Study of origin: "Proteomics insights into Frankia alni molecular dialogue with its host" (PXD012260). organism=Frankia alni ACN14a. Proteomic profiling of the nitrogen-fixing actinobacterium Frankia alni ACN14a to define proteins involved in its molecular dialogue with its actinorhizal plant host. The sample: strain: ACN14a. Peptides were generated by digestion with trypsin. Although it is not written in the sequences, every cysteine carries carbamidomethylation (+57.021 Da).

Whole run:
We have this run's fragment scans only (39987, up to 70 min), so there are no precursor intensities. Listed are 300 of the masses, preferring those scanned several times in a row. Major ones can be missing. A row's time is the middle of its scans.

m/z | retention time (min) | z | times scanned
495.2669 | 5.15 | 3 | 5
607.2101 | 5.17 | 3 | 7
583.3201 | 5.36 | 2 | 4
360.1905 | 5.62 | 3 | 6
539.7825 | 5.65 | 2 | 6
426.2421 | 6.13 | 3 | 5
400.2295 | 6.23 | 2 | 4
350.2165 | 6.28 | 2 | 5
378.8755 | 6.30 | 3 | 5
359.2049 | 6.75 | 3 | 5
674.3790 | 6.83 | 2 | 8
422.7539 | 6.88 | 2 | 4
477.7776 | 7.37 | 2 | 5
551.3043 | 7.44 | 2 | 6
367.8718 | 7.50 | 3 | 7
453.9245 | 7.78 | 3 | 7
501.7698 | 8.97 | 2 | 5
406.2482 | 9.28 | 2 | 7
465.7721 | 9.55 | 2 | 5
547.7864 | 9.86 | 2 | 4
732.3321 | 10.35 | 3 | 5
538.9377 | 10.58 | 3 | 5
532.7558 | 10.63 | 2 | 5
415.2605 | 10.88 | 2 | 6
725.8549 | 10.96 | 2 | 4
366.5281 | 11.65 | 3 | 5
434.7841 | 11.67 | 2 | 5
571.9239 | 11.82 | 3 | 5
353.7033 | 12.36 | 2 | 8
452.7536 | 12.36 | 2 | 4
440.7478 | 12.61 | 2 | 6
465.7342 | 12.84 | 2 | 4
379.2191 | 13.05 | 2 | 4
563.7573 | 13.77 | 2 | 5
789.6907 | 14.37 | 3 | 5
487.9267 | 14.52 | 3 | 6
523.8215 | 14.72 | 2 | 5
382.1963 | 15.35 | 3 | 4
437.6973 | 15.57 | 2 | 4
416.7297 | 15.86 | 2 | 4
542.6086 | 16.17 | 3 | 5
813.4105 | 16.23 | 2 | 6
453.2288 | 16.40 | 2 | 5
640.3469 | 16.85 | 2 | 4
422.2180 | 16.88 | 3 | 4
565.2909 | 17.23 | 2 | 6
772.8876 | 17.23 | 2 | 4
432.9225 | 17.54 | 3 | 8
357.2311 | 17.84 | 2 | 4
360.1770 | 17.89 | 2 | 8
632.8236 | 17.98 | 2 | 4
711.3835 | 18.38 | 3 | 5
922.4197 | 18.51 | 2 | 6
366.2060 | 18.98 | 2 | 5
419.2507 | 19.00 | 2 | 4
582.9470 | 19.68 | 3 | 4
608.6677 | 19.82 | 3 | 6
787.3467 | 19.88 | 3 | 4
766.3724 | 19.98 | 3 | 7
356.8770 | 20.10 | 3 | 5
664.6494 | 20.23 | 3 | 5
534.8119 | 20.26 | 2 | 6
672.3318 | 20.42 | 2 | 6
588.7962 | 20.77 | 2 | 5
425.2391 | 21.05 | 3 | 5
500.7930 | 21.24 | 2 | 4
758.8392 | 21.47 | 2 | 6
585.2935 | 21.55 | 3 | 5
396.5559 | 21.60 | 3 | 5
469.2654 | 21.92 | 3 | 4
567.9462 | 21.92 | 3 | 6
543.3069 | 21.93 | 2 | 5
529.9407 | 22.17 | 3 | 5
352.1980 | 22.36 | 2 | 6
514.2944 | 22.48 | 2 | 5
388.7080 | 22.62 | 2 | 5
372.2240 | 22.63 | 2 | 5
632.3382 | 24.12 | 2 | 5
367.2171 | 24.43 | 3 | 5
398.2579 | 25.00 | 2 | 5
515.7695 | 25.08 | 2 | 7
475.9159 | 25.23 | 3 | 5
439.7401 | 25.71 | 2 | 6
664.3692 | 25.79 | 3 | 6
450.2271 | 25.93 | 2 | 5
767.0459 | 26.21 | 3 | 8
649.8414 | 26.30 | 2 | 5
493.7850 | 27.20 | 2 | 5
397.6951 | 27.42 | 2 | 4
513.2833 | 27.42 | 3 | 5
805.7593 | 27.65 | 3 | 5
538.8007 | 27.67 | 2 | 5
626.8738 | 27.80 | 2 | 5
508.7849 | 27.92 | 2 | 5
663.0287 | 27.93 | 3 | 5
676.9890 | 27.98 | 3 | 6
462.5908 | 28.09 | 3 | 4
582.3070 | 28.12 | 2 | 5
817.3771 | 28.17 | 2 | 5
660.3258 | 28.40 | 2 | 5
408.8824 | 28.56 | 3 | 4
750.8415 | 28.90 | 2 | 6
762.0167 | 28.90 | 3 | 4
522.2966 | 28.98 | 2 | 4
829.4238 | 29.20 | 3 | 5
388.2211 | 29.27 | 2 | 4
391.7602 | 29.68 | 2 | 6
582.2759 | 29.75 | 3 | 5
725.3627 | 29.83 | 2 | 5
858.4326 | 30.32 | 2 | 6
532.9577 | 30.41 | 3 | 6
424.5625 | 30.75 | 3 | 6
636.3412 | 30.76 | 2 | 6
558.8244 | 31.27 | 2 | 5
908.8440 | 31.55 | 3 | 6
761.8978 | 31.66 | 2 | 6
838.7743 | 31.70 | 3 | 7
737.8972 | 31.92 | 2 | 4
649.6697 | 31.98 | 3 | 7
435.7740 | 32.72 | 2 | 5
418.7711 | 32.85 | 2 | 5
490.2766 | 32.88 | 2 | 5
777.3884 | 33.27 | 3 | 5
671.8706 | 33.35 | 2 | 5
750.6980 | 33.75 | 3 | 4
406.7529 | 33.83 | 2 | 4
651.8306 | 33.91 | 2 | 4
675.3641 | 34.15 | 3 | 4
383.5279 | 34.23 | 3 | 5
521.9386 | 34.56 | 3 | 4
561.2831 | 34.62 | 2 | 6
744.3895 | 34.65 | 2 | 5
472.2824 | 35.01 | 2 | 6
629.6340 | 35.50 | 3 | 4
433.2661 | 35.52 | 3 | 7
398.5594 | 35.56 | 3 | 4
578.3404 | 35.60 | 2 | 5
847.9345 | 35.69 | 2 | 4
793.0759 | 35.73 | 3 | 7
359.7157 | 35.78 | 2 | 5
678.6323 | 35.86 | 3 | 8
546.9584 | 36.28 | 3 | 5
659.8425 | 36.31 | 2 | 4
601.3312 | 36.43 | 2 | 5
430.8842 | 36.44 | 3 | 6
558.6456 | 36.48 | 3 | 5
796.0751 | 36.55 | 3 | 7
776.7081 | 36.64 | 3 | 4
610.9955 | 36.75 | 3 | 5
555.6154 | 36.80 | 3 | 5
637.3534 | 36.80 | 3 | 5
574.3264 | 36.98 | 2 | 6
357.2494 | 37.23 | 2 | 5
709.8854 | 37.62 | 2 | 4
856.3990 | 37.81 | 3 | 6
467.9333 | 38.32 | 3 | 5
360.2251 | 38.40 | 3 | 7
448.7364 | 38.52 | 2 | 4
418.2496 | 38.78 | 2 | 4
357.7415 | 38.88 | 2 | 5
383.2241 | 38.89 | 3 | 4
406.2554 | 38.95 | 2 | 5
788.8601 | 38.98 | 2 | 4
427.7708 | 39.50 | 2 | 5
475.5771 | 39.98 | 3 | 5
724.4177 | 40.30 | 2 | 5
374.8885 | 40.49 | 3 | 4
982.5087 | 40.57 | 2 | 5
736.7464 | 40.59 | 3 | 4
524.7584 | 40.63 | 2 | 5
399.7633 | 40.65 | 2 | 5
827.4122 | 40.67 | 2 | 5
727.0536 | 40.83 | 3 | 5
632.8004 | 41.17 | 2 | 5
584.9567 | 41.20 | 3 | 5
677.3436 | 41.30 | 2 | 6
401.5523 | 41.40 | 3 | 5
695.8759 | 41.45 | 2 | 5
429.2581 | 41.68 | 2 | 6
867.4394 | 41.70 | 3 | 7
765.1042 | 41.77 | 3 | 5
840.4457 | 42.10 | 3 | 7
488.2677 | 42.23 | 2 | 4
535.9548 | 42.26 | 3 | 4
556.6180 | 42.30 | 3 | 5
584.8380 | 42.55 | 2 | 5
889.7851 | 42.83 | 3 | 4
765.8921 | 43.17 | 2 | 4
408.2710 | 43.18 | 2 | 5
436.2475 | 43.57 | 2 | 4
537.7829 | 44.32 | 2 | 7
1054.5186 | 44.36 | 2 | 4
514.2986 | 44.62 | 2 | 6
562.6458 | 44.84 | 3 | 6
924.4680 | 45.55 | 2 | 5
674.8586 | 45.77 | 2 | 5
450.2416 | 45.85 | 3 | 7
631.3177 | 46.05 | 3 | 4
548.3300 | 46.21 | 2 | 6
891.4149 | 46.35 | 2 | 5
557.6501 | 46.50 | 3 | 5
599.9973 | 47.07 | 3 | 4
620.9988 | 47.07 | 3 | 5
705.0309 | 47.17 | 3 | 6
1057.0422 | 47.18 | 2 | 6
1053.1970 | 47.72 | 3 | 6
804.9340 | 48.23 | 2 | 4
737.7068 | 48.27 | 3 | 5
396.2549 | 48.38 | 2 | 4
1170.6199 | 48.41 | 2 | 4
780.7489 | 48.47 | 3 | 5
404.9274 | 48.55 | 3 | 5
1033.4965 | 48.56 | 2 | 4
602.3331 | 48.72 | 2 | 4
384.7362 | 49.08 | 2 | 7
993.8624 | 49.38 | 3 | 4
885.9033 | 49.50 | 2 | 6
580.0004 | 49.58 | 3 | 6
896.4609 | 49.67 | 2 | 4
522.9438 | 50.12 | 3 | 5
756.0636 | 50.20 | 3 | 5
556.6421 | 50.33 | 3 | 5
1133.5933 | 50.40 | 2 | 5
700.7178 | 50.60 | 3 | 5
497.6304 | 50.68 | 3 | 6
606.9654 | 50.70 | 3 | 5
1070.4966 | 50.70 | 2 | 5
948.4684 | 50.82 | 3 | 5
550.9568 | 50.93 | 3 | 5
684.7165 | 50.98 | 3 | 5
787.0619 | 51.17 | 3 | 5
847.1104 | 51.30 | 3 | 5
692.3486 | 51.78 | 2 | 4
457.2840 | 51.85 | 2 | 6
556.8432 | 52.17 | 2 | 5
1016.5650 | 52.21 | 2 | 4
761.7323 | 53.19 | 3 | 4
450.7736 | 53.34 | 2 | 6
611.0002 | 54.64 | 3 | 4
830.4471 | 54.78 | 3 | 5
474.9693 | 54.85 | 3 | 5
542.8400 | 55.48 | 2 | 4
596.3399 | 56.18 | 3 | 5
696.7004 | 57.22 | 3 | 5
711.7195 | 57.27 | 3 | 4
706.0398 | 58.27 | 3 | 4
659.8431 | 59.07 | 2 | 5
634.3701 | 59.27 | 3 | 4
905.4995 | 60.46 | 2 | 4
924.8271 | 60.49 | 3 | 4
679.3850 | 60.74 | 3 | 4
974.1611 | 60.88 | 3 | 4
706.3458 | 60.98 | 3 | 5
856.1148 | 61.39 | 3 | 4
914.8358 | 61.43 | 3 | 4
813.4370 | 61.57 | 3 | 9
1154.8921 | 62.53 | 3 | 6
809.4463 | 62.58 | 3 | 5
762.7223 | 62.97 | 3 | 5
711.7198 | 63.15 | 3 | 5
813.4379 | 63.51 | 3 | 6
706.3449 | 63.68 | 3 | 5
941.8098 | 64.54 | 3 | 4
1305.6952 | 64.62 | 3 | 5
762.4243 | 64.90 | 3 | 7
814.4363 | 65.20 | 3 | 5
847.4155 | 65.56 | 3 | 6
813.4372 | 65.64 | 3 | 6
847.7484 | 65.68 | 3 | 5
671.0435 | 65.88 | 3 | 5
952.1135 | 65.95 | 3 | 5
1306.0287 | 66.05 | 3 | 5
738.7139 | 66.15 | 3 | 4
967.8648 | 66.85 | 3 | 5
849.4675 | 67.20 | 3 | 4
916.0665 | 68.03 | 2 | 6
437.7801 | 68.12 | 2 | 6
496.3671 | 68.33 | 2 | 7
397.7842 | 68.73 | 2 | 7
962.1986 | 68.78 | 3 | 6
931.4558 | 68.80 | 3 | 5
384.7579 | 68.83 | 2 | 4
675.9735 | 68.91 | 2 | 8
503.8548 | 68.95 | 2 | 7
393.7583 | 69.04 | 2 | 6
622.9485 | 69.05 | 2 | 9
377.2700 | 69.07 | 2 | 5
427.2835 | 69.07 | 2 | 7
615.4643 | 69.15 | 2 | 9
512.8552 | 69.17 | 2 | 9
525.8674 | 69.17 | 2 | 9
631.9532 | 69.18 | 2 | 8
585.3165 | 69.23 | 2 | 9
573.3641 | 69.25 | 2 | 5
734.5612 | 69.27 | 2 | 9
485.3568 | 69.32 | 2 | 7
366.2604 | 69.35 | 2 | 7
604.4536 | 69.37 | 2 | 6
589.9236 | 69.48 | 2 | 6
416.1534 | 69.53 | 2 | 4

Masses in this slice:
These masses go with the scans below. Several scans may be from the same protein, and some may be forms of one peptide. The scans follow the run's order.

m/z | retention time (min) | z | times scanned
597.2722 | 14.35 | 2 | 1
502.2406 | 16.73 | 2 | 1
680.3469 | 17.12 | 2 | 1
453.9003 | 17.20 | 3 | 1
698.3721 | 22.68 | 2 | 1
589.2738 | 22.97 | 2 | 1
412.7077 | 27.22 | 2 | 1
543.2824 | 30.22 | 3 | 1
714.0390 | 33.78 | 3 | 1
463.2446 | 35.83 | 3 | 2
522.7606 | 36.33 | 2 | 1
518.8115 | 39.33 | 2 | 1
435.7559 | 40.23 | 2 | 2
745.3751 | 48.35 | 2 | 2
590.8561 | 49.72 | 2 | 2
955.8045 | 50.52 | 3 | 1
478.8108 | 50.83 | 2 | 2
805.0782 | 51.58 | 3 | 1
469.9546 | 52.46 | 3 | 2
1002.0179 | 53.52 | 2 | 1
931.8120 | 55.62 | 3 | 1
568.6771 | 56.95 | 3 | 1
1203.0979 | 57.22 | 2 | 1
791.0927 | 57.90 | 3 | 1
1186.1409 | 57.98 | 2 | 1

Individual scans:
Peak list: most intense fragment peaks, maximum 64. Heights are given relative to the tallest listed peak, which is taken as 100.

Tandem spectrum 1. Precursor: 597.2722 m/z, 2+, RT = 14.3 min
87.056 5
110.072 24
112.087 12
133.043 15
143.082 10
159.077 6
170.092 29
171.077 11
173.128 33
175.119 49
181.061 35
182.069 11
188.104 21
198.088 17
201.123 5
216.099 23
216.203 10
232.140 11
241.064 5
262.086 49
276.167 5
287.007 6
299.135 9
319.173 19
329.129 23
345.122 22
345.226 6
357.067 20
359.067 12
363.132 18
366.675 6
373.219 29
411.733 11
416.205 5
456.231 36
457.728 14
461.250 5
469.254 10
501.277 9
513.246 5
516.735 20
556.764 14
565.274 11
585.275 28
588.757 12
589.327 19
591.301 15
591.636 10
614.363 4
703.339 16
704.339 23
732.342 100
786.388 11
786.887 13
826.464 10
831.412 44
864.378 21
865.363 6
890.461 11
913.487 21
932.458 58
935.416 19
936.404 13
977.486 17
ID: NM(+15.99)TVFEHSGR (99%)
Fragment matches:
a1 87.06
H immonium 110.07
R-NH3 immonium 112.09
internal TV-CO 173.13
y1 175.12
b2-CH4SO 198.09
internal TV 201.12
y2 232.14
b2 262.09
b3-CH4SO 299.14
y3 319.17
b3-H2O 345.12
b3 363.13
y6^2+ 366.68
y7^2+ 416.21
y4 456.23
y8-H2O^2+ 457.73
internal VFEH 513.25
prec-CH4SO^2+ 565.27
y5 585.28
prec-NH3^2+ 588.76
y6 732.34
y7 831.41
y8 932.46

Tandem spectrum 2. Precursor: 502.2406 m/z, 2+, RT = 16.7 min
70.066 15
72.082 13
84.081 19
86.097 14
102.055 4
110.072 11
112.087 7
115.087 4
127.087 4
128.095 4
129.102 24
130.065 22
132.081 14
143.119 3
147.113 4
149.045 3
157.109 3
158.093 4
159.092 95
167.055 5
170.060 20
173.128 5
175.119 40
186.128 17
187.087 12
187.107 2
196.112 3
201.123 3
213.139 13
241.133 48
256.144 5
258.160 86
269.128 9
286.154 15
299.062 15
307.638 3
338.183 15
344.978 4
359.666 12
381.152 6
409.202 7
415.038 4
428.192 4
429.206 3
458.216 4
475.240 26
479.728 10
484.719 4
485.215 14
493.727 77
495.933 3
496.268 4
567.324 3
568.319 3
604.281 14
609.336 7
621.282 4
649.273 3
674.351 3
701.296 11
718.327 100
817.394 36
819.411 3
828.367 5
ID: WVNEHYR (99%)
Fragment matches:
V immonium 72.08
E immonium 102.06
H immonium 110.07
R-NH3 immonium 112.09
y1-H2O 157.11
y1-NH3 158.09
W immonium 159.09
y1 175.12
a2 258.16
b2 286.15
y2 338.18
y5^2+ 359.67
internal NEH 381.15
y6^2+ 409.20
y3-NH3 458.22
y3 475.24
prec-NH3^2+ 493.73
y4 604.28
b5-NH3 649.27
y5-NH3 701.30
y5 718.33
y6 817.39

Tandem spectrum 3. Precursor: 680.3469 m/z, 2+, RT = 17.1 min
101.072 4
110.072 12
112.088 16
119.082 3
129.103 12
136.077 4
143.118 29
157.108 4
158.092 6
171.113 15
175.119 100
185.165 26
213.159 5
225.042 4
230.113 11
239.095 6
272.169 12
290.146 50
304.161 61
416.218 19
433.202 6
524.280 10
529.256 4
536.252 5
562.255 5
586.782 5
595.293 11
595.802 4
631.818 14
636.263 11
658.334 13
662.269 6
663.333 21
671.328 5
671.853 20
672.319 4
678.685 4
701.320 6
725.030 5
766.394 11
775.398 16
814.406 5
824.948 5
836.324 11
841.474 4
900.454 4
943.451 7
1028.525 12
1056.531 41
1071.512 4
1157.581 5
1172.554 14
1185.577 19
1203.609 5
ID: AVTQEIREEER (99%)
Fragment matches:
Q immonium 101.07
R-NH3 immonium 112.09
a2 143.12
y1-H2O 157.11
y1-NH3 158.09
b2 171.11
y1 175.12
internal TQ 230.11
y2 304.16
y6^2+ 416.22
y3 433.20
b5 529.26
y8-NH3^2+ 536.25
y4 562.26
y9-NH3^2+ 586.78
y9^2+ 595.29
y5-NH3 701.32
y6-NH3 814.41
y7-NH3 943.45
b9 1056.53
y8-NH3 1071.51
a10 1157.58
y9-NH3 1172.55
b10 1185.58

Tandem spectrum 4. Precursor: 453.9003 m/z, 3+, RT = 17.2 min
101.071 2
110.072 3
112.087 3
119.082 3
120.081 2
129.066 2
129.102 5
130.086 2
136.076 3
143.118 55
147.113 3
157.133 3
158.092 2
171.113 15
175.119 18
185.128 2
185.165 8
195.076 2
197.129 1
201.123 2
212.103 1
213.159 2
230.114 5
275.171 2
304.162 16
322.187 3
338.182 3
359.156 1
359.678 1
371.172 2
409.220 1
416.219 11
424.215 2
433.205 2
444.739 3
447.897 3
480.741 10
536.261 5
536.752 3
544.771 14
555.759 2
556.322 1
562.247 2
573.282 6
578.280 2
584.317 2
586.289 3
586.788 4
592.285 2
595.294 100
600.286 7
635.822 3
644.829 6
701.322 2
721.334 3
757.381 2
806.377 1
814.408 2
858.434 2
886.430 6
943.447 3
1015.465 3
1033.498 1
Same neutral mass as scan 3, at another charge and at about the same time. Shared peaks include that scan's b2, y1, y2, y3, y4, y6^2+ and y9^2+.
ID: AVTQEIREEER (99%)
Fragment matches:
Q immonium 101.07
R-NH3 immonium 112.09
a2 143.12
y1-NH3 158.09
b2 171.11
y1 175.12
internal VT 201.12
internal TQ-H2O 212.10
internal TQ 230.11
y2 304.16
internal TQE 359.16
y5^2+ 359.68
y6^2+ 416.22
y3 433.21
prec-H2O^3+ 447.90
y7^2+ 480.74
y8-NH3^2+ 536.26
y8^2+ 544.77
y4 562.25
y9-H2O^2+ 586.29
y9-H2O^2+ isotope 586.79
y9^2+ 595.29
y10-H2O^2+ 635.82
y10^2+ 644.83
y5-NH3 701.32
y6-NH3 814.41
y7-NH3 943.45

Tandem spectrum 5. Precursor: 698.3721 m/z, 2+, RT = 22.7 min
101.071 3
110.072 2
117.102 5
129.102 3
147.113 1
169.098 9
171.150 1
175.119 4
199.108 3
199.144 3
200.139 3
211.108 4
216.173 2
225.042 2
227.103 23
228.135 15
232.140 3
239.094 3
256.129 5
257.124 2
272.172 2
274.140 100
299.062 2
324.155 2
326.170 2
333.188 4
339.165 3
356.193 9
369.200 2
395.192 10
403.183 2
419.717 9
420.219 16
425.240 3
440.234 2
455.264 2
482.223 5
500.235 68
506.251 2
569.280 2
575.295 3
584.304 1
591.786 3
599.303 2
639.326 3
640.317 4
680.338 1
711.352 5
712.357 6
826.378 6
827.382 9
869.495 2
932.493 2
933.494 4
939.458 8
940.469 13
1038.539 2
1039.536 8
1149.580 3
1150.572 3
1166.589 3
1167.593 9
ID: VQQVLDAAEAHGR with an M+2 precursor (90%)
Fragment matches:
Q immonium 101.07
H immonium 110.07
y1 175.12
a2 200.14
b2-NH3 211.11
b2 228.14
y2 232.14
b3-NH3 339.17
b3 356.19
y3 369.20
y4 440.23
b4 455.26
y5 569.28
y6 640.32
y7 711.35
y7 isotope 712.36
y8 826.38
y8 isotope 827.38
y9 939.46
y9 isotope 940.47
y10 1038.54
y10 isotope 1039.54
y11 1166.59
y11 isotope 1167.59

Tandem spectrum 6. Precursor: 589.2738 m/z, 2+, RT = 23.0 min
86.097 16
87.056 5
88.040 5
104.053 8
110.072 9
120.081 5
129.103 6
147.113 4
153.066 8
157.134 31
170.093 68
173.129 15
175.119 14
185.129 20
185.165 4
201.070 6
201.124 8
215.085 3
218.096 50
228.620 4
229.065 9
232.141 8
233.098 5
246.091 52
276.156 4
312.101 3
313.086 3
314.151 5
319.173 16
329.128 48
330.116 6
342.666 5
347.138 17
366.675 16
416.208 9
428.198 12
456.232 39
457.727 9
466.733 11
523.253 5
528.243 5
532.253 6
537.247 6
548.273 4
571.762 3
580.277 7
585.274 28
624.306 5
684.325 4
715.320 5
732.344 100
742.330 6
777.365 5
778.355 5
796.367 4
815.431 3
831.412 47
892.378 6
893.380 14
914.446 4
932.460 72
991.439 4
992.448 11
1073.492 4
Against scan 1, the neutral mass is about 16.00 Da lighter. The peaks in common include scan 1's y3, y4, y5, y6, y6^2+, y7, y7^2+ and y8. Moved by the same mass: scan 1's b2 to 246.09, b3 to 347.14.
ID: NMTVFEHSGR (99%)
Fragment matches:
a1 87.06
M immonium 104.05
H immonium 110.07
F immonium 120.08
internal TV-CO 173.13
y1 175.12
internal TV 201.12
internal MT-H2O 215.09
a2 218.10
b2-NH3 229.07
y2 232.14
internal MT 233.10
b2 246.09
y3 319.17
b3-H2O 329.13
b3-NH3 330.12
b3 347.14
y6^2+ 366.68
y7^2+ 416.21
b4-H2O 428.20
y4 456.23
y8-H2O^2+ 457.73
y8^2+ 466.73
y9-H2O^2+ 523.25
y9^2+ 532.25
y5 585.27
y6-NH3 715.32
y6 732.34
y7 831.41
y8-H2O 914.45
y8 932.46

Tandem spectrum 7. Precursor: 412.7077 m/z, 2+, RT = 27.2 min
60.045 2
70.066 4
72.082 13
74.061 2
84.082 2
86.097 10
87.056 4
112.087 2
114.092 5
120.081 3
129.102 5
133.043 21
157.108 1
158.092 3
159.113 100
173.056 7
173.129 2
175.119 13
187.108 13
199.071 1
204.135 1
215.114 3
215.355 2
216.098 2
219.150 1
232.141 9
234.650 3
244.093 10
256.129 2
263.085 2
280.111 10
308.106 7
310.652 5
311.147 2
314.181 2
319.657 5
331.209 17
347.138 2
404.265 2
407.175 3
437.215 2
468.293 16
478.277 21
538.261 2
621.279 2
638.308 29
ID: SVCFVGR (99%)
Fragment matches:
a1 60.05
V immonium 72.08
R-NH3 immonium 112.09
F immonium 120.08
C(cam) immonium 133.04
y1-H2O 157.11
y1-NH3 158.09
a2 159.11
y1 175.12
b2 187.11
y2-NH3 215.11
y2 232.14
internal CF-CO 280.11
internal CF 308.11
y5-NH3^2+ 311.15
y3-NH3 314.18
y5^2+ 319.66
y3 331.21
b3 347.14
internal VCF 407.18
y4 478.28
y5-NH3 621.28
y5 638.31

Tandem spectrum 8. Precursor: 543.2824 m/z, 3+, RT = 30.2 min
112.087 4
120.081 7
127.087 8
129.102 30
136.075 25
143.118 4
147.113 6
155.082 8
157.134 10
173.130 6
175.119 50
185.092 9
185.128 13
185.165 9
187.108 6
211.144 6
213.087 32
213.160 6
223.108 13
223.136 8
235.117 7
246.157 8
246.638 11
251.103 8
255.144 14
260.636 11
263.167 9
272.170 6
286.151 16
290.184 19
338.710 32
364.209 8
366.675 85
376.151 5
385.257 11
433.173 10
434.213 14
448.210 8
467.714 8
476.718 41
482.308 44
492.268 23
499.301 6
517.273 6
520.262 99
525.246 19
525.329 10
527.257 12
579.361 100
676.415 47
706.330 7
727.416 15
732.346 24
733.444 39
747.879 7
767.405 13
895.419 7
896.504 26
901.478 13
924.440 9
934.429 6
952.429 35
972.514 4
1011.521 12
ID: (+42.01)-SRPHPDYGPPPPLR (99%)
Fragment matches:
R-NH3 immonium 112.09
internal GP-CO 127.09
Y immonium 136.08
internal GP 155.08
y1 175.12
internal PD-CO 185.09
internal PL 211.14
internal PD 213.09
internal PH 235.12
b4^2+ 260.64
b2 286.15
y5^2+ 290.18
y6^2+ 338.71
b6^2+ 366.68
internal PDY 376.15
y3 385.26
internal PDYG 433.17
b7^2+ 448.21
b8-H2O^2+ 467.71
b8^2+ 476.72
y4 482.31
a4 492.27
b4 520.26
b9^2+ 525.25
y5 579.36
y6 676.42
b6 732.35
y7 733.44
b7 895.42
y8 896.50
b8-H2O 934.43
b8 952.43
y9 1011.52

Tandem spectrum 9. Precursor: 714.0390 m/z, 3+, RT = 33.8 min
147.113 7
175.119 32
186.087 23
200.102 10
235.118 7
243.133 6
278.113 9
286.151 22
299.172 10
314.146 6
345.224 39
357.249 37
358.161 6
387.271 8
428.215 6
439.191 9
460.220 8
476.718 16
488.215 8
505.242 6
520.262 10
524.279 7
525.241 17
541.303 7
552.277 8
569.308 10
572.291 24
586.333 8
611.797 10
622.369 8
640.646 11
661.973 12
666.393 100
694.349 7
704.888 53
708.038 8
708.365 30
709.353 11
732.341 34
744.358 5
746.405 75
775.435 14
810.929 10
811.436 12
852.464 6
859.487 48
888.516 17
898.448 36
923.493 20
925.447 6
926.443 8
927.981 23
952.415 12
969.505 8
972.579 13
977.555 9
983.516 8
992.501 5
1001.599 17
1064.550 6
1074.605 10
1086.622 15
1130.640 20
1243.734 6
Relative to scan 8, this peptide measures about 512.27 Da heavier. Recurring here: scan 8's b2, b4, b6, b8^2+, b9^2+ and y1.
ID: (+42.01)-SRPHPDYGPPPPLRADGLR (90%)
Fragment matches:
y1 175.12
b2 286.15
y3 345.22
b6-NH3^2+ 358.16
b8^2+ 476.72
b4 520.26
b9^2+ 525.24
y11-NH3^2+ 586.33
y13^2+ 704.89
prec-H2O^3+ 708.04
prec-NH3^3+ 708.37
b6 732.34
y15^2+ 810.93
y15^2+ isotope 811.44
b16^2+ 898.45
y17^2+ 927.98
y9-NH3 977.56
y10-NH3 1074.61
Apparently also in the isolation window: ANIELLNETGVKK, charge 2, m/z 714.91; its peaks: y1 147.11, b2 186.09, b3 299.17, b4 428.22, y7 775.44, y8 888.52, y9 1001.60, y10 1130.64

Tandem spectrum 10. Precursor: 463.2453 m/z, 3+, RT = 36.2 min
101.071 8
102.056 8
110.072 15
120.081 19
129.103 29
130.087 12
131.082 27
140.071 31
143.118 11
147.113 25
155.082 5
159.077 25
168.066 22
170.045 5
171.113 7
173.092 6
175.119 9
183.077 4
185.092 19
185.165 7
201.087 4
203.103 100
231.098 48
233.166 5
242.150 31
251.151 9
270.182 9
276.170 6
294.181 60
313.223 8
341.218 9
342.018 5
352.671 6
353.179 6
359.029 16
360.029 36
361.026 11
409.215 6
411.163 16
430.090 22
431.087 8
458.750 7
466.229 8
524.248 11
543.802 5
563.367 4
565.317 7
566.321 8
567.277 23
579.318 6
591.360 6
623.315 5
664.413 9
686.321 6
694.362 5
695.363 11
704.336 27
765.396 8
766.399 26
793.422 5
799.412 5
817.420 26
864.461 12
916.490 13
ID: TEAGLVLHTGDFK (99%)
Fragment matches:
E immonium 102.06
H immonium 110.07
F immonium 120.08
y1-H2O 129.10
y1-NH3 130.09
internal TG-CO 131.08
internal GL-CO 143.12
y1 147.11
internal TG 159.08
internal GL 171.11
internal EA-CO 173.09
internal EA-H2O 183.08
internal EA 201.09
a2 203.10
b2 231.10
internal AGL 242.15
internal LH 251.15
internal GLV 270.18
y2-H2O 276.17
y2 294.18
internal AGLV 341.22
y6^2+ 352.67
internal HTGD 411.16
y8^2+ 458.75
y4 466.23
y10^2+ 543.80
y5 567.28
y11^2+ 579.32
y6-H2O 686.32
prec^2+ 694.36
y6 704.34
y7-H2O 799.41
y7 817.42
y8 916.49

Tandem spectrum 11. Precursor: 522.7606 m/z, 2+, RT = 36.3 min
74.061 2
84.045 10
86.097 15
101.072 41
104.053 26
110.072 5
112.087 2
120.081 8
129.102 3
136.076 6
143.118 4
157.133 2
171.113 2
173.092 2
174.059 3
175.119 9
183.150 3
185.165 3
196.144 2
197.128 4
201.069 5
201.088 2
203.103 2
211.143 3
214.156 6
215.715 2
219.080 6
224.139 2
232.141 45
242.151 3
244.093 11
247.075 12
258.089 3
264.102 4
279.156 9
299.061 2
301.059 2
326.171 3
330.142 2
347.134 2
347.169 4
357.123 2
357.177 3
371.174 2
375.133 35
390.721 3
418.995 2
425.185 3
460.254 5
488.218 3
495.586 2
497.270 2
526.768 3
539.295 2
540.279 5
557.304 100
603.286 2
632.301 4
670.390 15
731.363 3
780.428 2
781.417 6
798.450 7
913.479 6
ID: MDQLPLDGR (99%)
Fragment matches:
Q-NH3 immonium 84.05
L/I immonium 86.10
Q immonium 101.07
M immonium 104.05
R-NH3 immonium 112.09
y1 175.12
internal LP-CO 183.15
internal LP 211.14
internal QL-CO 214.16
a2 219.08
y2 232.14
internal QL 242.15
internal DQ 244.09
b2 247.08
y5^2+ 279.16
internal PLD 326.17
y3-NH3 330.14
y3 347.17
b3-H2O 357.12
internal DQL 357.18
b3 375.13
y7-H2O^2+ 390.72
y4 460.25
b4 488.22
y5-H2O 539.30
y5-NH3 540.28
y5 557.30
y6 670.39
y7-NH3 781.42
y7 798.45
y8 913.48

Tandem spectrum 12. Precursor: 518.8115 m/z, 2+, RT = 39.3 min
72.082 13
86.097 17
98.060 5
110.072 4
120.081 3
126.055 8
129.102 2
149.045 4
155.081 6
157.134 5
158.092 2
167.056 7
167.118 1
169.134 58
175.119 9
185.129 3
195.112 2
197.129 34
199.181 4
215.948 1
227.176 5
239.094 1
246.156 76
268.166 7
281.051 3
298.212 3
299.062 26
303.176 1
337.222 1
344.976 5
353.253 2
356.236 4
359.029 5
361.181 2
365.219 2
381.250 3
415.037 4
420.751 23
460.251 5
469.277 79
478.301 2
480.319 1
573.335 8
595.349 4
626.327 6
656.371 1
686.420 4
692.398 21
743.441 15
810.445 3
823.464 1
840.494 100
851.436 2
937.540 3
ID: VPPGLIVDAR (99%)
Fragment matches:
V immonium 72.08
L/I immonium 86.10
internal PG 155.08
y1-NH3 158.09
internal PP-CO 167.12
a2 169.13
y1 175.12
internal PP 195.11
b2 197.13
internal LI-CO 199.18
internal LI 227.18
y2 246.16
internal PGL 268.17
y3 361.18
internal PPGL 365.22
internal PGLI 381.25
y8^2+ 420.75
y4 460.25
y9^2+ 469.28
internal PPGLI 478.30
internal PGLIV 480.32
y5 573.34
internal PGLIVD 595.35
y6 686.42
y7 743.44
y8-NH3 823.46
y8 840.49
y9 937.54

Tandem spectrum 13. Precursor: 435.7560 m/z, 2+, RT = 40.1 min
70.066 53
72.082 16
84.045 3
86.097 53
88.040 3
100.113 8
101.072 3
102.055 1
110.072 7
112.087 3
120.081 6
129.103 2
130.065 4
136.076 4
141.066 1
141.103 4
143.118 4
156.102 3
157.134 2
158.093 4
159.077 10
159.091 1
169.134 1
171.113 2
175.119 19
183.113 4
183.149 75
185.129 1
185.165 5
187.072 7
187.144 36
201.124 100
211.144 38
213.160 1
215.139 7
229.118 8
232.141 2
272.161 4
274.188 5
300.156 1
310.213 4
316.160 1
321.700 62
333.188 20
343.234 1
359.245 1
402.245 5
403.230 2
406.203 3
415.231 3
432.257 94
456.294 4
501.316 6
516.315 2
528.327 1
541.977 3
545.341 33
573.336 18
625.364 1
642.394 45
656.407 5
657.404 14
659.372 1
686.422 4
ID: DIPIVGTR (99%)
Fragment matches:
P immonium 70.07
V immonium 72.08
L/I immonium 86.10
a1 88.04
R-NH3 immonium 112.09
internal GT-H2O 141.07
y1-NH3 158.09
internal GT 159.08
y1 175.12
internal IP-CO 183.15
internal IV-CO 185.17
a2 201.12
internal IP 211.14
internal IV 213.16
b2 229.12
internal PIV 310.21
y3-NH3 316.16
y6^2+ 321.70
y3 333.19
y4-NH3 415.23
y4 432.26
y5 545.34
y6-NH3 625.36
y6 642.39
Apparently also in the isolation window: TLGVVGLGR, charge 2, m/z 436.27; its peaks: b2 215.14, y2 232.14, b3 272.16, y4 402.25, y5 501.32, y7 657.40

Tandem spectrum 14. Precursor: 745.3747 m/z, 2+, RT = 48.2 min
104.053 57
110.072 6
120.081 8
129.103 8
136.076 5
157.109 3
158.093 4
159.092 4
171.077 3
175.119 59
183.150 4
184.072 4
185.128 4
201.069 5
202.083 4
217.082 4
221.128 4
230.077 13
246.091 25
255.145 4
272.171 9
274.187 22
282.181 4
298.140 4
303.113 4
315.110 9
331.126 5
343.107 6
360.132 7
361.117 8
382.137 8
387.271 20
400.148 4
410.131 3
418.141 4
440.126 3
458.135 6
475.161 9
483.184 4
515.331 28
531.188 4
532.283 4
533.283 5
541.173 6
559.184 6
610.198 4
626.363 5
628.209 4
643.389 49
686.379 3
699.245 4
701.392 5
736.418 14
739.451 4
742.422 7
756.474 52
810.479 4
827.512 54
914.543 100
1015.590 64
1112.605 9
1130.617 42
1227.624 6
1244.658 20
ID: GGMNDTSALQQLVR (99%)
Fragment matches:
M immonium 104.05
y1-H2O 157.11
y1-NH3 158.09
y1 175.12
internal AL 185.13
internal ND-CO 202.08
internal DT 217.08
internal ND 230.08
b3 246.09
y2 274.19
internal GMN 303.11
internal NDT 331.13
b4-NH3 343.11
b4 360.13
internal MND 361.12
y3 387.27
internal GMND 418.14
b5-NH3 458.14
b5 475.16
y4 515.33
b6-NH3 559.18
y5-NH3 626.36
y5 643.39
y6-NH3 739.45
y6 756.47
y7-NH3 810.48
y7 827.51
y8 914.54
y9 1015.59
y10-H2O 1112.61
y10 1130.62
y11-NH3 1227.62
y11 1244.66

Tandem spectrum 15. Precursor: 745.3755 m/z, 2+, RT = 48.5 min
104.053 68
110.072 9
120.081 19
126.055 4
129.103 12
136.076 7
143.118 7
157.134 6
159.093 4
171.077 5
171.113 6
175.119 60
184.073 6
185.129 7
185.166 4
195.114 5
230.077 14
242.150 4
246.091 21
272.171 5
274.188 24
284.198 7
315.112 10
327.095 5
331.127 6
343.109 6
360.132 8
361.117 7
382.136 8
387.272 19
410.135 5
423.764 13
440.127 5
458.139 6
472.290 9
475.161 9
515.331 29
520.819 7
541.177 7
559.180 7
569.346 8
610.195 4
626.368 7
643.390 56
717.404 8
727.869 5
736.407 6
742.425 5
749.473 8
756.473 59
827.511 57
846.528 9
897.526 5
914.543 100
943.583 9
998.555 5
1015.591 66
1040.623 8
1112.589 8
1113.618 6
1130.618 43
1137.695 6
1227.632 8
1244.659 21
Same precursor as scan 14 and at about the same time. The peaks in common include scan 14's y4, y5, y6, y7, y8, y9, y10 and y11.
ID: GGMNDTSALQQLVR (99%)
Fragment matches:
M immonium 104.05
internal AL-CO 157.13
y1 175.12
internal AL 185.13
internal ND 230.08
internal LQ 242.15
b3 246.09
y2 274.19
internal NDT 331.13
b4-NH3 343.11
b4 360.13
internal MND 361.12
y3 387.27
b5-NH3 458.14
b5 475.16
y4 515.33
b6-NH3 559.18
y5-NH3 626.37
y5 643.39
y6 756.47
y7 827.51
y8 914.54
y9 1015.59
y10 1130.62
y11-NH3 1227.63
y11 1244.66

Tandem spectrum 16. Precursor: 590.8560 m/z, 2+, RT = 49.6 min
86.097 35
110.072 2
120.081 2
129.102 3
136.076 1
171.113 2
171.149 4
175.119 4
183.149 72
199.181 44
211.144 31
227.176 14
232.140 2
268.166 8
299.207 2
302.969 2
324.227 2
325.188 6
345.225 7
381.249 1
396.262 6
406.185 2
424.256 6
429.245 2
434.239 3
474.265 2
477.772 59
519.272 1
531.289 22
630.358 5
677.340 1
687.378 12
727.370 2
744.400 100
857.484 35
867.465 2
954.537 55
ID: IIPLGGVGEIGR (99%)
Fragment matches:
L/I immonium 86.10
internal LG 171.11
y1 175.12
internal IP-CO 183.15
a2 199.18
internal IP 211.14
b2 227.18
y2 232.14
internal PLG 268.17
b3 324.23
internal PLGG 325.19
y3 345.23
internal IPLG 381.25
internal PLGGV 424.26
y9^2+ 429.25
y4 474.27
y10^2+ 477.77
y5 531.29
y6 630.36
y7 687.38
y8-NH3 727.37
y8 744.40
y9 857.48
y10 954.54

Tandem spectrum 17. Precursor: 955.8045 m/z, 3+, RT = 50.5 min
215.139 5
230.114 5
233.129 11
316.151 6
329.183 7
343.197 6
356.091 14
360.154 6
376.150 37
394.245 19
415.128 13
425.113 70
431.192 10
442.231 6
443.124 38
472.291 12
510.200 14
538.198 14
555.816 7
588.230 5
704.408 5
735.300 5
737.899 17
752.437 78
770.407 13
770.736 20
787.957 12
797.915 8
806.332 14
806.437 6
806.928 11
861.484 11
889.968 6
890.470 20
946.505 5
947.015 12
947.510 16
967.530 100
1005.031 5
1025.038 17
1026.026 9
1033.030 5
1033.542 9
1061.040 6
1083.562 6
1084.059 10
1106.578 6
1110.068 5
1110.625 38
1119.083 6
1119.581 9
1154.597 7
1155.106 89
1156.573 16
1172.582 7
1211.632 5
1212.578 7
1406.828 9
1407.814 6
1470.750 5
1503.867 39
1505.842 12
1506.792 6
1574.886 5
ID: ITGAVPCGYVYVDGAAVGDVGEPSLKDR (60%)
Fragment matches:
b2 215.14
b4 343.20
y8-H2O^2+ 442.23
y11 1172.58
y23^2+ 1212.58
y15 1470.75

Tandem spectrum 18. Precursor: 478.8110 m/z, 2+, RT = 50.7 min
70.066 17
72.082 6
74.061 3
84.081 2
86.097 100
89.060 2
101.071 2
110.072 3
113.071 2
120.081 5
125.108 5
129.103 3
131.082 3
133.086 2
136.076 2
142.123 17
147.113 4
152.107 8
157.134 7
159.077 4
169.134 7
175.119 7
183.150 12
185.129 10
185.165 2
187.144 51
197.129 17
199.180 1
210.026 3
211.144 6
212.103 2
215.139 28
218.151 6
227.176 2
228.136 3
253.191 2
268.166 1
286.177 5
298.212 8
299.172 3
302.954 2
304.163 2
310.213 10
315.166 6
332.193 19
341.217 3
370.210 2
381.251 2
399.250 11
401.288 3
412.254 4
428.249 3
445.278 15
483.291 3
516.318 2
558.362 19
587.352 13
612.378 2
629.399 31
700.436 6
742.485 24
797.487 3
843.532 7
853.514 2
ID: LTLALLNAK (99%)
Fragment matches:
T immonium 74.06
K-NH3 immonium 84.08
L/I immonium 86.10
y1-H2O 129.10
y1 147.11
internal LA-CO 157.13
internal LA 185.13
a2 187.14
b2-H2O 197.13
internal LL-CO 199.18
b2 215.14
y2 218.15
internal LL 227.18
internal LN 228.14
internal TLA-H2O 268.17
internal TLA 286.18
internal LAL 298.21
internal LNA 299.17
b3-H2O 310.21
y3-NH3 315.17
y3 332.19
internal LLN 341.22
b4-H2O 381.25
internal ALLN 412.25
y4-NH3 428.25
y4 445.28
y5 558.36
y6-NH3 612.38
y6 629.40
y7 742.49
y8 843.53

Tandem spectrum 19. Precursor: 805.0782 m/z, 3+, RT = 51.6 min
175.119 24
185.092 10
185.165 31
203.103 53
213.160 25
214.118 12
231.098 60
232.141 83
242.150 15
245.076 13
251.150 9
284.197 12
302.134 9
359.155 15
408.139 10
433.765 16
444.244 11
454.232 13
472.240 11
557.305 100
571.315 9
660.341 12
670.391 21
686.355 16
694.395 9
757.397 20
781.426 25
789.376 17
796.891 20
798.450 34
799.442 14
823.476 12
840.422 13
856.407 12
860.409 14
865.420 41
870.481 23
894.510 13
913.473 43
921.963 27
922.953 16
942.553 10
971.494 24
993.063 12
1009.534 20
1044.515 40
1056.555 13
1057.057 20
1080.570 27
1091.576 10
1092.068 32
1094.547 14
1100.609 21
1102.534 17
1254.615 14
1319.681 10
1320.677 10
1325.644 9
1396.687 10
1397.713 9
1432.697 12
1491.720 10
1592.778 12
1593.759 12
Relative to scan 10, the neutral mass is about 1025.50 Da heavier. Recurring here: scan 10's b2. Shifted by that mass, divided by the ion's charge: that scan's y2 to 1319.68 (y11 here), y4 to 1491.72 (y13 here), y5 to 1592.78 (y14 here), y6^2+ to 865.42 (y15^2+ here), y8^2+ to 971.49 (y17^2+ here).
ID: TEAGLVLHTGDFKMDQLPLDGR (99%)
Fragment matches:
y1 175.12
internal LV-CO 185.17
a2 203.10
internal LV 213.16
b2 231.10
y2 232.14
internal QL 242.15
internal LH 251.15
b3 302.13
b4 359.16
a5 444.24
b5-H2O 454.23
b5 472.24
y5 557.31
b6 571.32
y11^2+ 660.34
y6 670.39
y7-NH3 781.43
y14^2+ 796.89
y7 798.45
y15-H2O^2+ 856.41
y15^2+ 865.42
y8 913.47
y16^2+ 921.96
y17^2+ 971.49
y9 1044.52
y19^2+ 1056.56
y19^2+ isotope 1057.06
y20^2+ 1092.07
b11 1094.55
y11 1319.68
y11 isotope 1320.68
y13 1491.72
y14 1592.78

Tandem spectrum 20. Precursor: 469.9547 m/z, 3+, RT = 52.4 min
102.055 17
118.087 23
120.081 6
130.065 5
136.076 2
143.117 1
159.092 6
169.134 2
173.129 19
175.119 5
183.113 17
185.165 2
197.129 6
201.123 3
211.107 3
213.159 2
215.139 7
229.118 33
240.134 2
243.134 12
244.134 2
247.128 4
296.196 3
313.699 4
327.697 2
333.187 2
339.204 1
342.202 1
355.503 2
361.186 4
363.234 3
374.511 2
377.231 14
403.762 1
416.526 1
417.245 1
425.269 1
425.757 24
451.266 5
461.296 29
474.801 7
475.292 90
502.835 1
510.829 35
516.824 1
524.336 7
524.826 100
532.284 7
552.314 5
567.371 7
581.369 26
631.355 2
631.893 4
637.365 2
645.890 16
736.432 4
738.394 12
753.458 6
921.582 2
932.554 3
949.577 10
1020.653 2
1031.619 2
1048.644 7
ID: RRPMIVPVVLEV (99%)
Fragment matches:
E immonium 102.06
y1 118.09
internal VP-CO 169.13
internal IV-CO 185.17
internal VP 197.13
internal IV 213.16
internal LE-CO 215.14
y2-H2O 229.12
internal LE 243.13
y2 247.13
internal VPV 296.20
b5^2+ 327.70
y3-H2O 342.20
b6^2+ 377.23
b7-NH3^2+ 417.25
b7^2+ 425.76
b8^2+ 475.29
b9^2+ 524.83
b10^2+ 581.37
b5-NH3 637.37
b11^2+ 645.89
b6-NH3 736.43
b6 753.46
a8 921.58
b8-NH3 932.55
b8 949.58
a9 1020.65
b9-NH3 1031.62
b9 1048.64

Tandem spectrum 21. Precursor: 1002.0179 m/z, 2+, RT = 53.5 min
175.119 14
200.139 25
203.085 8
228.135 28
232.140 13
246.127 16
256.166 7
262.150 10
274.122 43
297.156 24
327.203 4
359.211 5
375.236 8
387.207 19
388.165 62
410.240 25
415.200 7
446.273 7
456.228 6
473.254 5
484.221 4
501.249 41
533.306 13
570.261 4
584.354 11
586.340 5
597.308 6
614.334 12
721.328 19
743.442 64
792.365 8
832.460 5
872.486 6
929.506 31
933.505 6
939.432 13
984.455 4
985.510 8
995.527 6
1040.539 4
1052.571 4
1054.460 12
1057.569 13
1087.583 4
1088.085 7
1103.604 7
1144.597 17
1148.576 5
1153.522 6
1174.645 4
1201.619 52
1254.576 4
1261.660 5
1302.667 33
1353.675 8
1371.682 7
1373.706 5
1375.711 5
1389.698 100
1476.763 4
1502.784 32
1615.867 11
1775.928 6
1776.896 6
ID: NICLISTGSQGEPLSALSR (99%)
Fragment matches:
y1 175.12
a2 200.14
b2 228.14
internal IC-CO 246.13
y2 262.15
internal IC 274.12
y3 375.24
internal ICL 387.21
b3 388.17
y4 446.27
a4 473.25
b4-NH3 484.22
b4 501.25
y5 533.31
a5 586.34
b5-NH3 597.31
b5 614.33
y7 743.44
y8 872.49
y9 929.51
y10-NH3 1040.54
y10 1057.57
y11 1144.60
y12 1201.62
y13 1302.67
y14-H2O 1371.68
y14 1389.70
y15 1502.78
y16 1615.87
Apparently also in the isolation window: AALAAETNSAGLTGSITDALR, charge 2, m/z 1002.02; its peaks: b3 256.17, b4 327.20, y9 933.51, y11 1103.60, y12 1174.65, y14 1375.71, y15 1476.76

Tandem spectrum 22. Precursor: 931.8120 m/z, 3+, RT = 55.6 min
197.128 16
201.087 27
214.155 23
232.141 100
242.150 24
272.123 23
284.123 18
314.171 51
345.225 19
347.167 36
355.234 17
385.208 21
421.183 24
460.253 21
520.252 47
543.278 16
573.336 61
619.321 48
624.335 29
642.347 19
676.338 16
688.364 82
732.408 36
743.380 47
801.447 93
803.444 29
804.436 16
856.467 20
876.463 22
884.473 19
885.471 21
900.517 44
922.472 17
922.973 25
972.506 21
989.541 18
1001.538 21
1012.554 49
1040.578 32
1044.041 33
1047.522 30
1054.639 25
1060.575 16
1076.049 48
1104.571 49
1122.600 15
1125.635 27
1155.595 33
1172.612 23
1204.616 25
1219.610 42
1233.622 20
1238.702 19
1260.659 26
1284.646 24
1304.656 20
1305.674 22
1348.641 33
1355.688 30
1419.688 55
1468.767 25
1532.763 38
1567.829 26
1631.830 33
ID: LAEATGVPADHVVLAEDGM(+15.99)VIDLIDGR with an M+1 precursor (99%)
Fragment matches:
internal VP 197.13
internal AE 201.09
y2 232.14
internal AEA 272.12
internal PAD 284.12
b3 314.17
y3 347.17
b4 385.21
internal PADH 421.18
y4 460.25
internal PADHV 520.25
b6 543.28
y5 573.34
internal PADHVV 619.32
b7-H2O 624.34
b7 642.35
y6 688.36
y7 801.45
y8 900.52
y10-CH4SO 1040.58
y20-CH4SO^2+ 1044.04
y20^2+ 1076.05
y10 1104.57
y11-CH4SO 1155.60
y23-CH4SO^2+ 1172.61
y23^2+ 1204.62
y11 1219.61
b13 1260.66
y12-CH4SO 1284.65
y25^2+ 1304.66
y12 1348.64
y13-CH4SO 1355.69
y13 1419.69
y14-CH4SO 1468.77
y14 1532.76
y15-CH4SO 1567.83
y15 1631.83

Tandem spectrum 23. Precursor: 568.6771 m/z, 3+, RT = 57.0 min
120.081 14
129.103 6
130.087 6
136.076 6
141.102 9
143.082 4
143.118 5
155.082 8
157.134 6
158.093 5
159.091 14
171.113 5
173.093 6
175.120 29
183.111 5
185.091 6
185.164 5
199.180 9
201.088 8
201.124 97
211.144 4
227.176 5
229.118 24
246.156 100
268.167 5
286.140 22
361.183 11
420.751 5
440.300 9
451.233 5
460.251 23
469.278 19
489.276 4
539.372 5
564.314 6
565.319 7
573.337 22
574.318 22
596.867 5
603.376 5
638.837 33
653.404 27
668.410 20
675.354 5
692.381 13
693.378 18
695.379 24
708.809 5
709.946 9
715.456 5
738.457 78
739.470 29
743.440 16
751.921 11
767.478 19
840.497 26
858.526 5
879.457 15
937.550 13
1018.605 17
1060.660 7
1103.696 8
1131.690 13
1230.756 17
Compared with scan 12, this peptide measures about 667.40 Da heavier. Recurring here: scan 12's y3, y4, y5, y7, y8, y8^2+, y9 and y9^2+.
ID: DLGLLRVPPGLIVDAR (99%)
Fragment matches:
internal LG-CO 143.12
internal PG 155.08
y1-NH3 158.09
internal LG 171.11
y1 175.12
internal LL-CO 199.18
a2 201.12
internal LL 227.18
b2 229.12
y2 246.16
internal PGL 268.17
b3 286.14
y3 361.18
y8^2+ 420.75
internal GLLR 440.30
y4 460.25
y9^2+ 469.28
y5 573.34
y11^2+ 596.87
y12^2+ 653.40
b6 668.41
y13^2+ 709.95
y14^2+ 738.46
y7 743.44
b7 767.48
y8 840.50
y9 937.55
b10 1018.61
a11 1103.70
b11 1131.69

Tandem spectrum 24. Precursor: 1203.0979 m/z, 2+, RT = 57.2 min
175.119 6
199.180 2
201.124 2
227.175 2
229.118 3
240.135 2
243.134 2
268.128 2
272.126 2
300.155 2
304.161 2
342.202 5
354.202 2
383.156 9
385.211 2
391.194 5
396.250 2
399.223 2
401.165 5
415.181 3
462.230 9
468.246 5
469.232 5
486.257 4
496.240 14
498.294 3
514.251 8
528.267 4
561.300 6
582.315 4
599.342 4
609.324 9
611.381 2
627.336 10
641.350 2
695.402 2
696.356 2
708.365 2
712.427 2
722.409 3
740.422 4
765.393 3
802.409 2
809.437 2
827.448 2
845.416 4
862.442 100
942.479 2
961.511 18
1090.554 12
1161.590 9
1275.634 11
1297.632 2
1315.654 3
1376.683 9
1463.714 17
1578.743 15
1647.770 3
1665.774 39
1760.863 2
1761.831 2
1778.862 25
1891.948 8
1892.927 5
ID: EGVDLLLSDSTNAEVPGFVASER (99%)
Fragment matches:
y1 175.12
internal LL-CO 199.18
internal LS 201.12
internal LL 227.18
internal DL 229.12
b3-H2O 268.13
internal GVD 272.13
internal AEV 300.16
y2 304.16
internal DLL 342.20
b4-H2O 383.16
internal GVDL 385.21
y3 391.19
b4 401.17
y4 462.23
a5 486.26
b5-H2O 496.24
b5 514.25
y5 561.30
a6 599.34
b6-H2O 609.32
b6 627.34
y6 708.37
a7 712.43
b7-H2O 722.41
b7 740.42
y7 765.39
b8-H2O 809.44
b8 827.45
y8-NH3 845.42
y8 862.44
b9 942.48
y9 961.51
y10 1090.55
y11 1161.59
y12 1275.63
b13-H2O 1297.63
y13 1376.68
y14 1463.71
y15 1578.74
y16-H2O 1647.77
y16 1665.77
y17-NH3 1761.83
y17 1778.86
y18 1891.95

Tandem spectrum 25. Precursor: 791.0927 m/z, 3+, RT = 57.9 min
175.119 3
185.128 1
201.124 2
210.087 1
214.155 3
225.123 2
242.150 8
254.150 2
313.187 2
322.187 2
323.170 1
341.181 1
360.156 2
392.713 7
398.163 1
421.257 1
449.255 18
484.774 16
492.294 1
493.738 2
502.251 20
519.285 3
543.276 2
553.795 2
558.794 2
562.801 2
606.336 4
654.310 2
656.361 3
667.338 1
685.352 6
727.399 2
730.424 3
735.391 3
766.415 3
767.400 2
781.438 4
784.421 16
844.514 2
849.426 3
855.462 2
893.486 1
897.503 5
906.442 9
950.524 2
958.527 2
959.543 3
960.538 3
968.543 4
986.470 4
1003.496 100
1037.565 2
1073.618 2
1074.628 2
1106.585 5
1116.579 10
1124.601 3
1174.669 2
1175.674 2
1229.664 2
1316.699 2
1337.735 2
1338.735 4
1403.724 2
ID: IQAGDTVVLASSLIPGNENAVFR (99%)
Fragment matches:
y1 175.12
internal LA 185.13
internal TV 201.12
a2 214.16
b2-NH3 225.12
b2 242.15
b3 313.19
y2 322.19
y3 421.26
y4 492.29
y9-NH3^2+ 493.74
y9^2+ 502.25
y10^2+ 558.79
y5 606.34
b7-H2O 667.34
b7 685.35
b8-H2O 766.42
b8-NH3 767.40
b8 784.42
y7 849.43
b9 897.50
y8 906.44
b10-H2O 950.52
b10 968.54
y9-NH3 986.47
y9 1003.50
b11-H2O 1037.57
y10 1116.58
b12-H2O 1124.60
y11 1229.66
y12 1316.70
y13 1403.72

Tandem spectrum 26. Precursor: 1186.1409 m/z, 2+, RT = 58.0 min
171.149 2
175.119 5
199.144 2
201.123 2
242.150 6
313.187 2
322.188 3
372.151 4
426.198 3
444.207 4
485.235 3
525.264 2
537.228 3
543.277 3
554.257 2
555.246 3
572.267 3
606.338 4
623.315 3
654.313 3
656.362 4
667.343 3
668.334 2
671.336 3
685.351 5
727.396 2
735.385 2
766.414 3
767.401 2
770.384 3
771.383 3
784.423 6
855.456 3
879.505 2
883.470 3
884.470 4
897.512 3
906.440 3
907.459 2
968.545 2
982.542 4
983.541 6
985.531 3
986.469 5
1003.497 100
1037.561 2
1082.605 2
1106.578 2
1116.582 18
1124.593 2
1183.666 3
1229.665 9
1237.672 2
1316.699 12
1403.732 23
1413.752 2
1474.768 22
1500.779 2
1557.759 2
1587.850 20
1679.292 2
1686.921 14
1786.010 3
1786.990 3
Same neutral mass as scan 25, at another charge and at about the same time. Shared peaks include that scan's y2, y5, y8, y9, y10, y11, y12 and y13.
ID: IQAGDTVVLASSLIPGNENAVFR (90%)
Fragment matches:
internal VV-CO 171.15
y1 175.12
internal VV 199.14
internal TV 201.12
b2 242.15
b3 313.19
y2 322.19
internal QAGD 372.15
b5 485.24
y5 606.34
b7-H2O 667.34
b7 685.35
y6 735.39
b8-H2O 766.41
b8-NH3 767.40
b8 784.42
b9 897.51
y8 906.44
b10 968.55
y9-NH3 986.47
y9 1003.50
b11-H2O 1037.56
y10 1116.58
b12-H2O 1124.59
y11 1229.67
b13-H2O 1237.67
y12 1316.70
y13 1403.73
y14 1474.77
y15 1587.85
y16 1686.92

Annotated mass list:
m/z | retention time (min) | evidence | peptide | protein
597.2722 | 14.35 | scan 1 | NM(+15.99)TVFEHSGR | rnj
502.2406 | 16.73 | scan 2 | WVNEHYR | rnj
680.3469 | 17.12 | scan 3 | AVTQEIREEER | rnj
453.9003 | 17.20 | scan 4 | AVTQEIREEER | rnj
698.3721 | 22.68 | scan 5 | VQQVLDAAEAHGR with an M+2 precursor | rnj
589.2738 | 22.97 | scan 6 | NMTVFEHSGR | rnj
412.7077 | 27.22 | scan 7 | SVCFVGR | rnj
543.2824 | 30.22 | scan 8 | (+42.01)-SRPHPDYGPPPPLR | rnj
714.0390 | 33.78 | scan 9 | (+42.01)-SRPHPDYGPPPPLRADGLR | rnj
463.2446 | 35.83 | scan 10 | TEAGLVLHTGDFK | rnj
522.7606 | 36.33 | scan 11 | MDQLPLDGR | rnj
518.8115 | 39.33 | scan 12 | VPPGLIVDAR | rnj
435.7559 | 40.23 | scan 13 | DIPIVGTR | rnj
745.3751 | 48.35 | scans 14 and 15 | GGMNDTSALQQLVR | rnj
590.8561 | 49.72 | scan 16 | IIPLGGVGEIGR | rnj
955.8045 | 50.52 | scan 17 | ITGAVPCGYVYVDGAAVGDVGEPSLKDR (uncertain) | rnj, if the peptide is right
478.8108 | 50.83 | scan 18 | LTLALLNAK | rnj
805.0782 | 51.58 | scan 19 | TEAGLVLHTGDFKMDQLPLDGR | rnj
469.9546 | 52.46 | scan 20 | RRPMIVPVVLEV | rnj
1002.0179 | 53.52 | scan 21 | NICLISTGSQGEPLSALSR | rnj
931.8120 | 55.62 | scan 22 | LAEATGVPADHVVLAEDGM(+15.99)VIDLIDGR with an M+1 precursor | rnj
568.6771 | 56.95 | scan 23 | DLGLLRVPPGLIVDAR | rnj
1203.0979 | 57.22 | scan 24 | EGVDLLLSDSTNAEVPGFVASER | rnj
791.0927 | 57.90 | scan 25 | IQAGDTVVLASSLIPGNENAVFR | rnj
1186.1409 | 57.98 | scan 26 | IQAGDTVVLASSLIPGNENAVFR | rnj

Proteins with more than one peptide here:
- Scans 1, 2, 3, 4, 5, 6, 7, 8, 9, 10, 11, 12, 13, 14, 15, 16, 18, 19, 20, 21, 22, 23, 24, 25 and 26: 21 peptides of Ribonuclease J (rnj, Q0RDU7). These scans cover residues 2-42, 102-118, 126-136, 163-184, 197-219, 248-267, 278-293, 302-320, 330-352, 411-437, 524-537 and 543-561 of its 561 residues. Scan 17 may belong here too.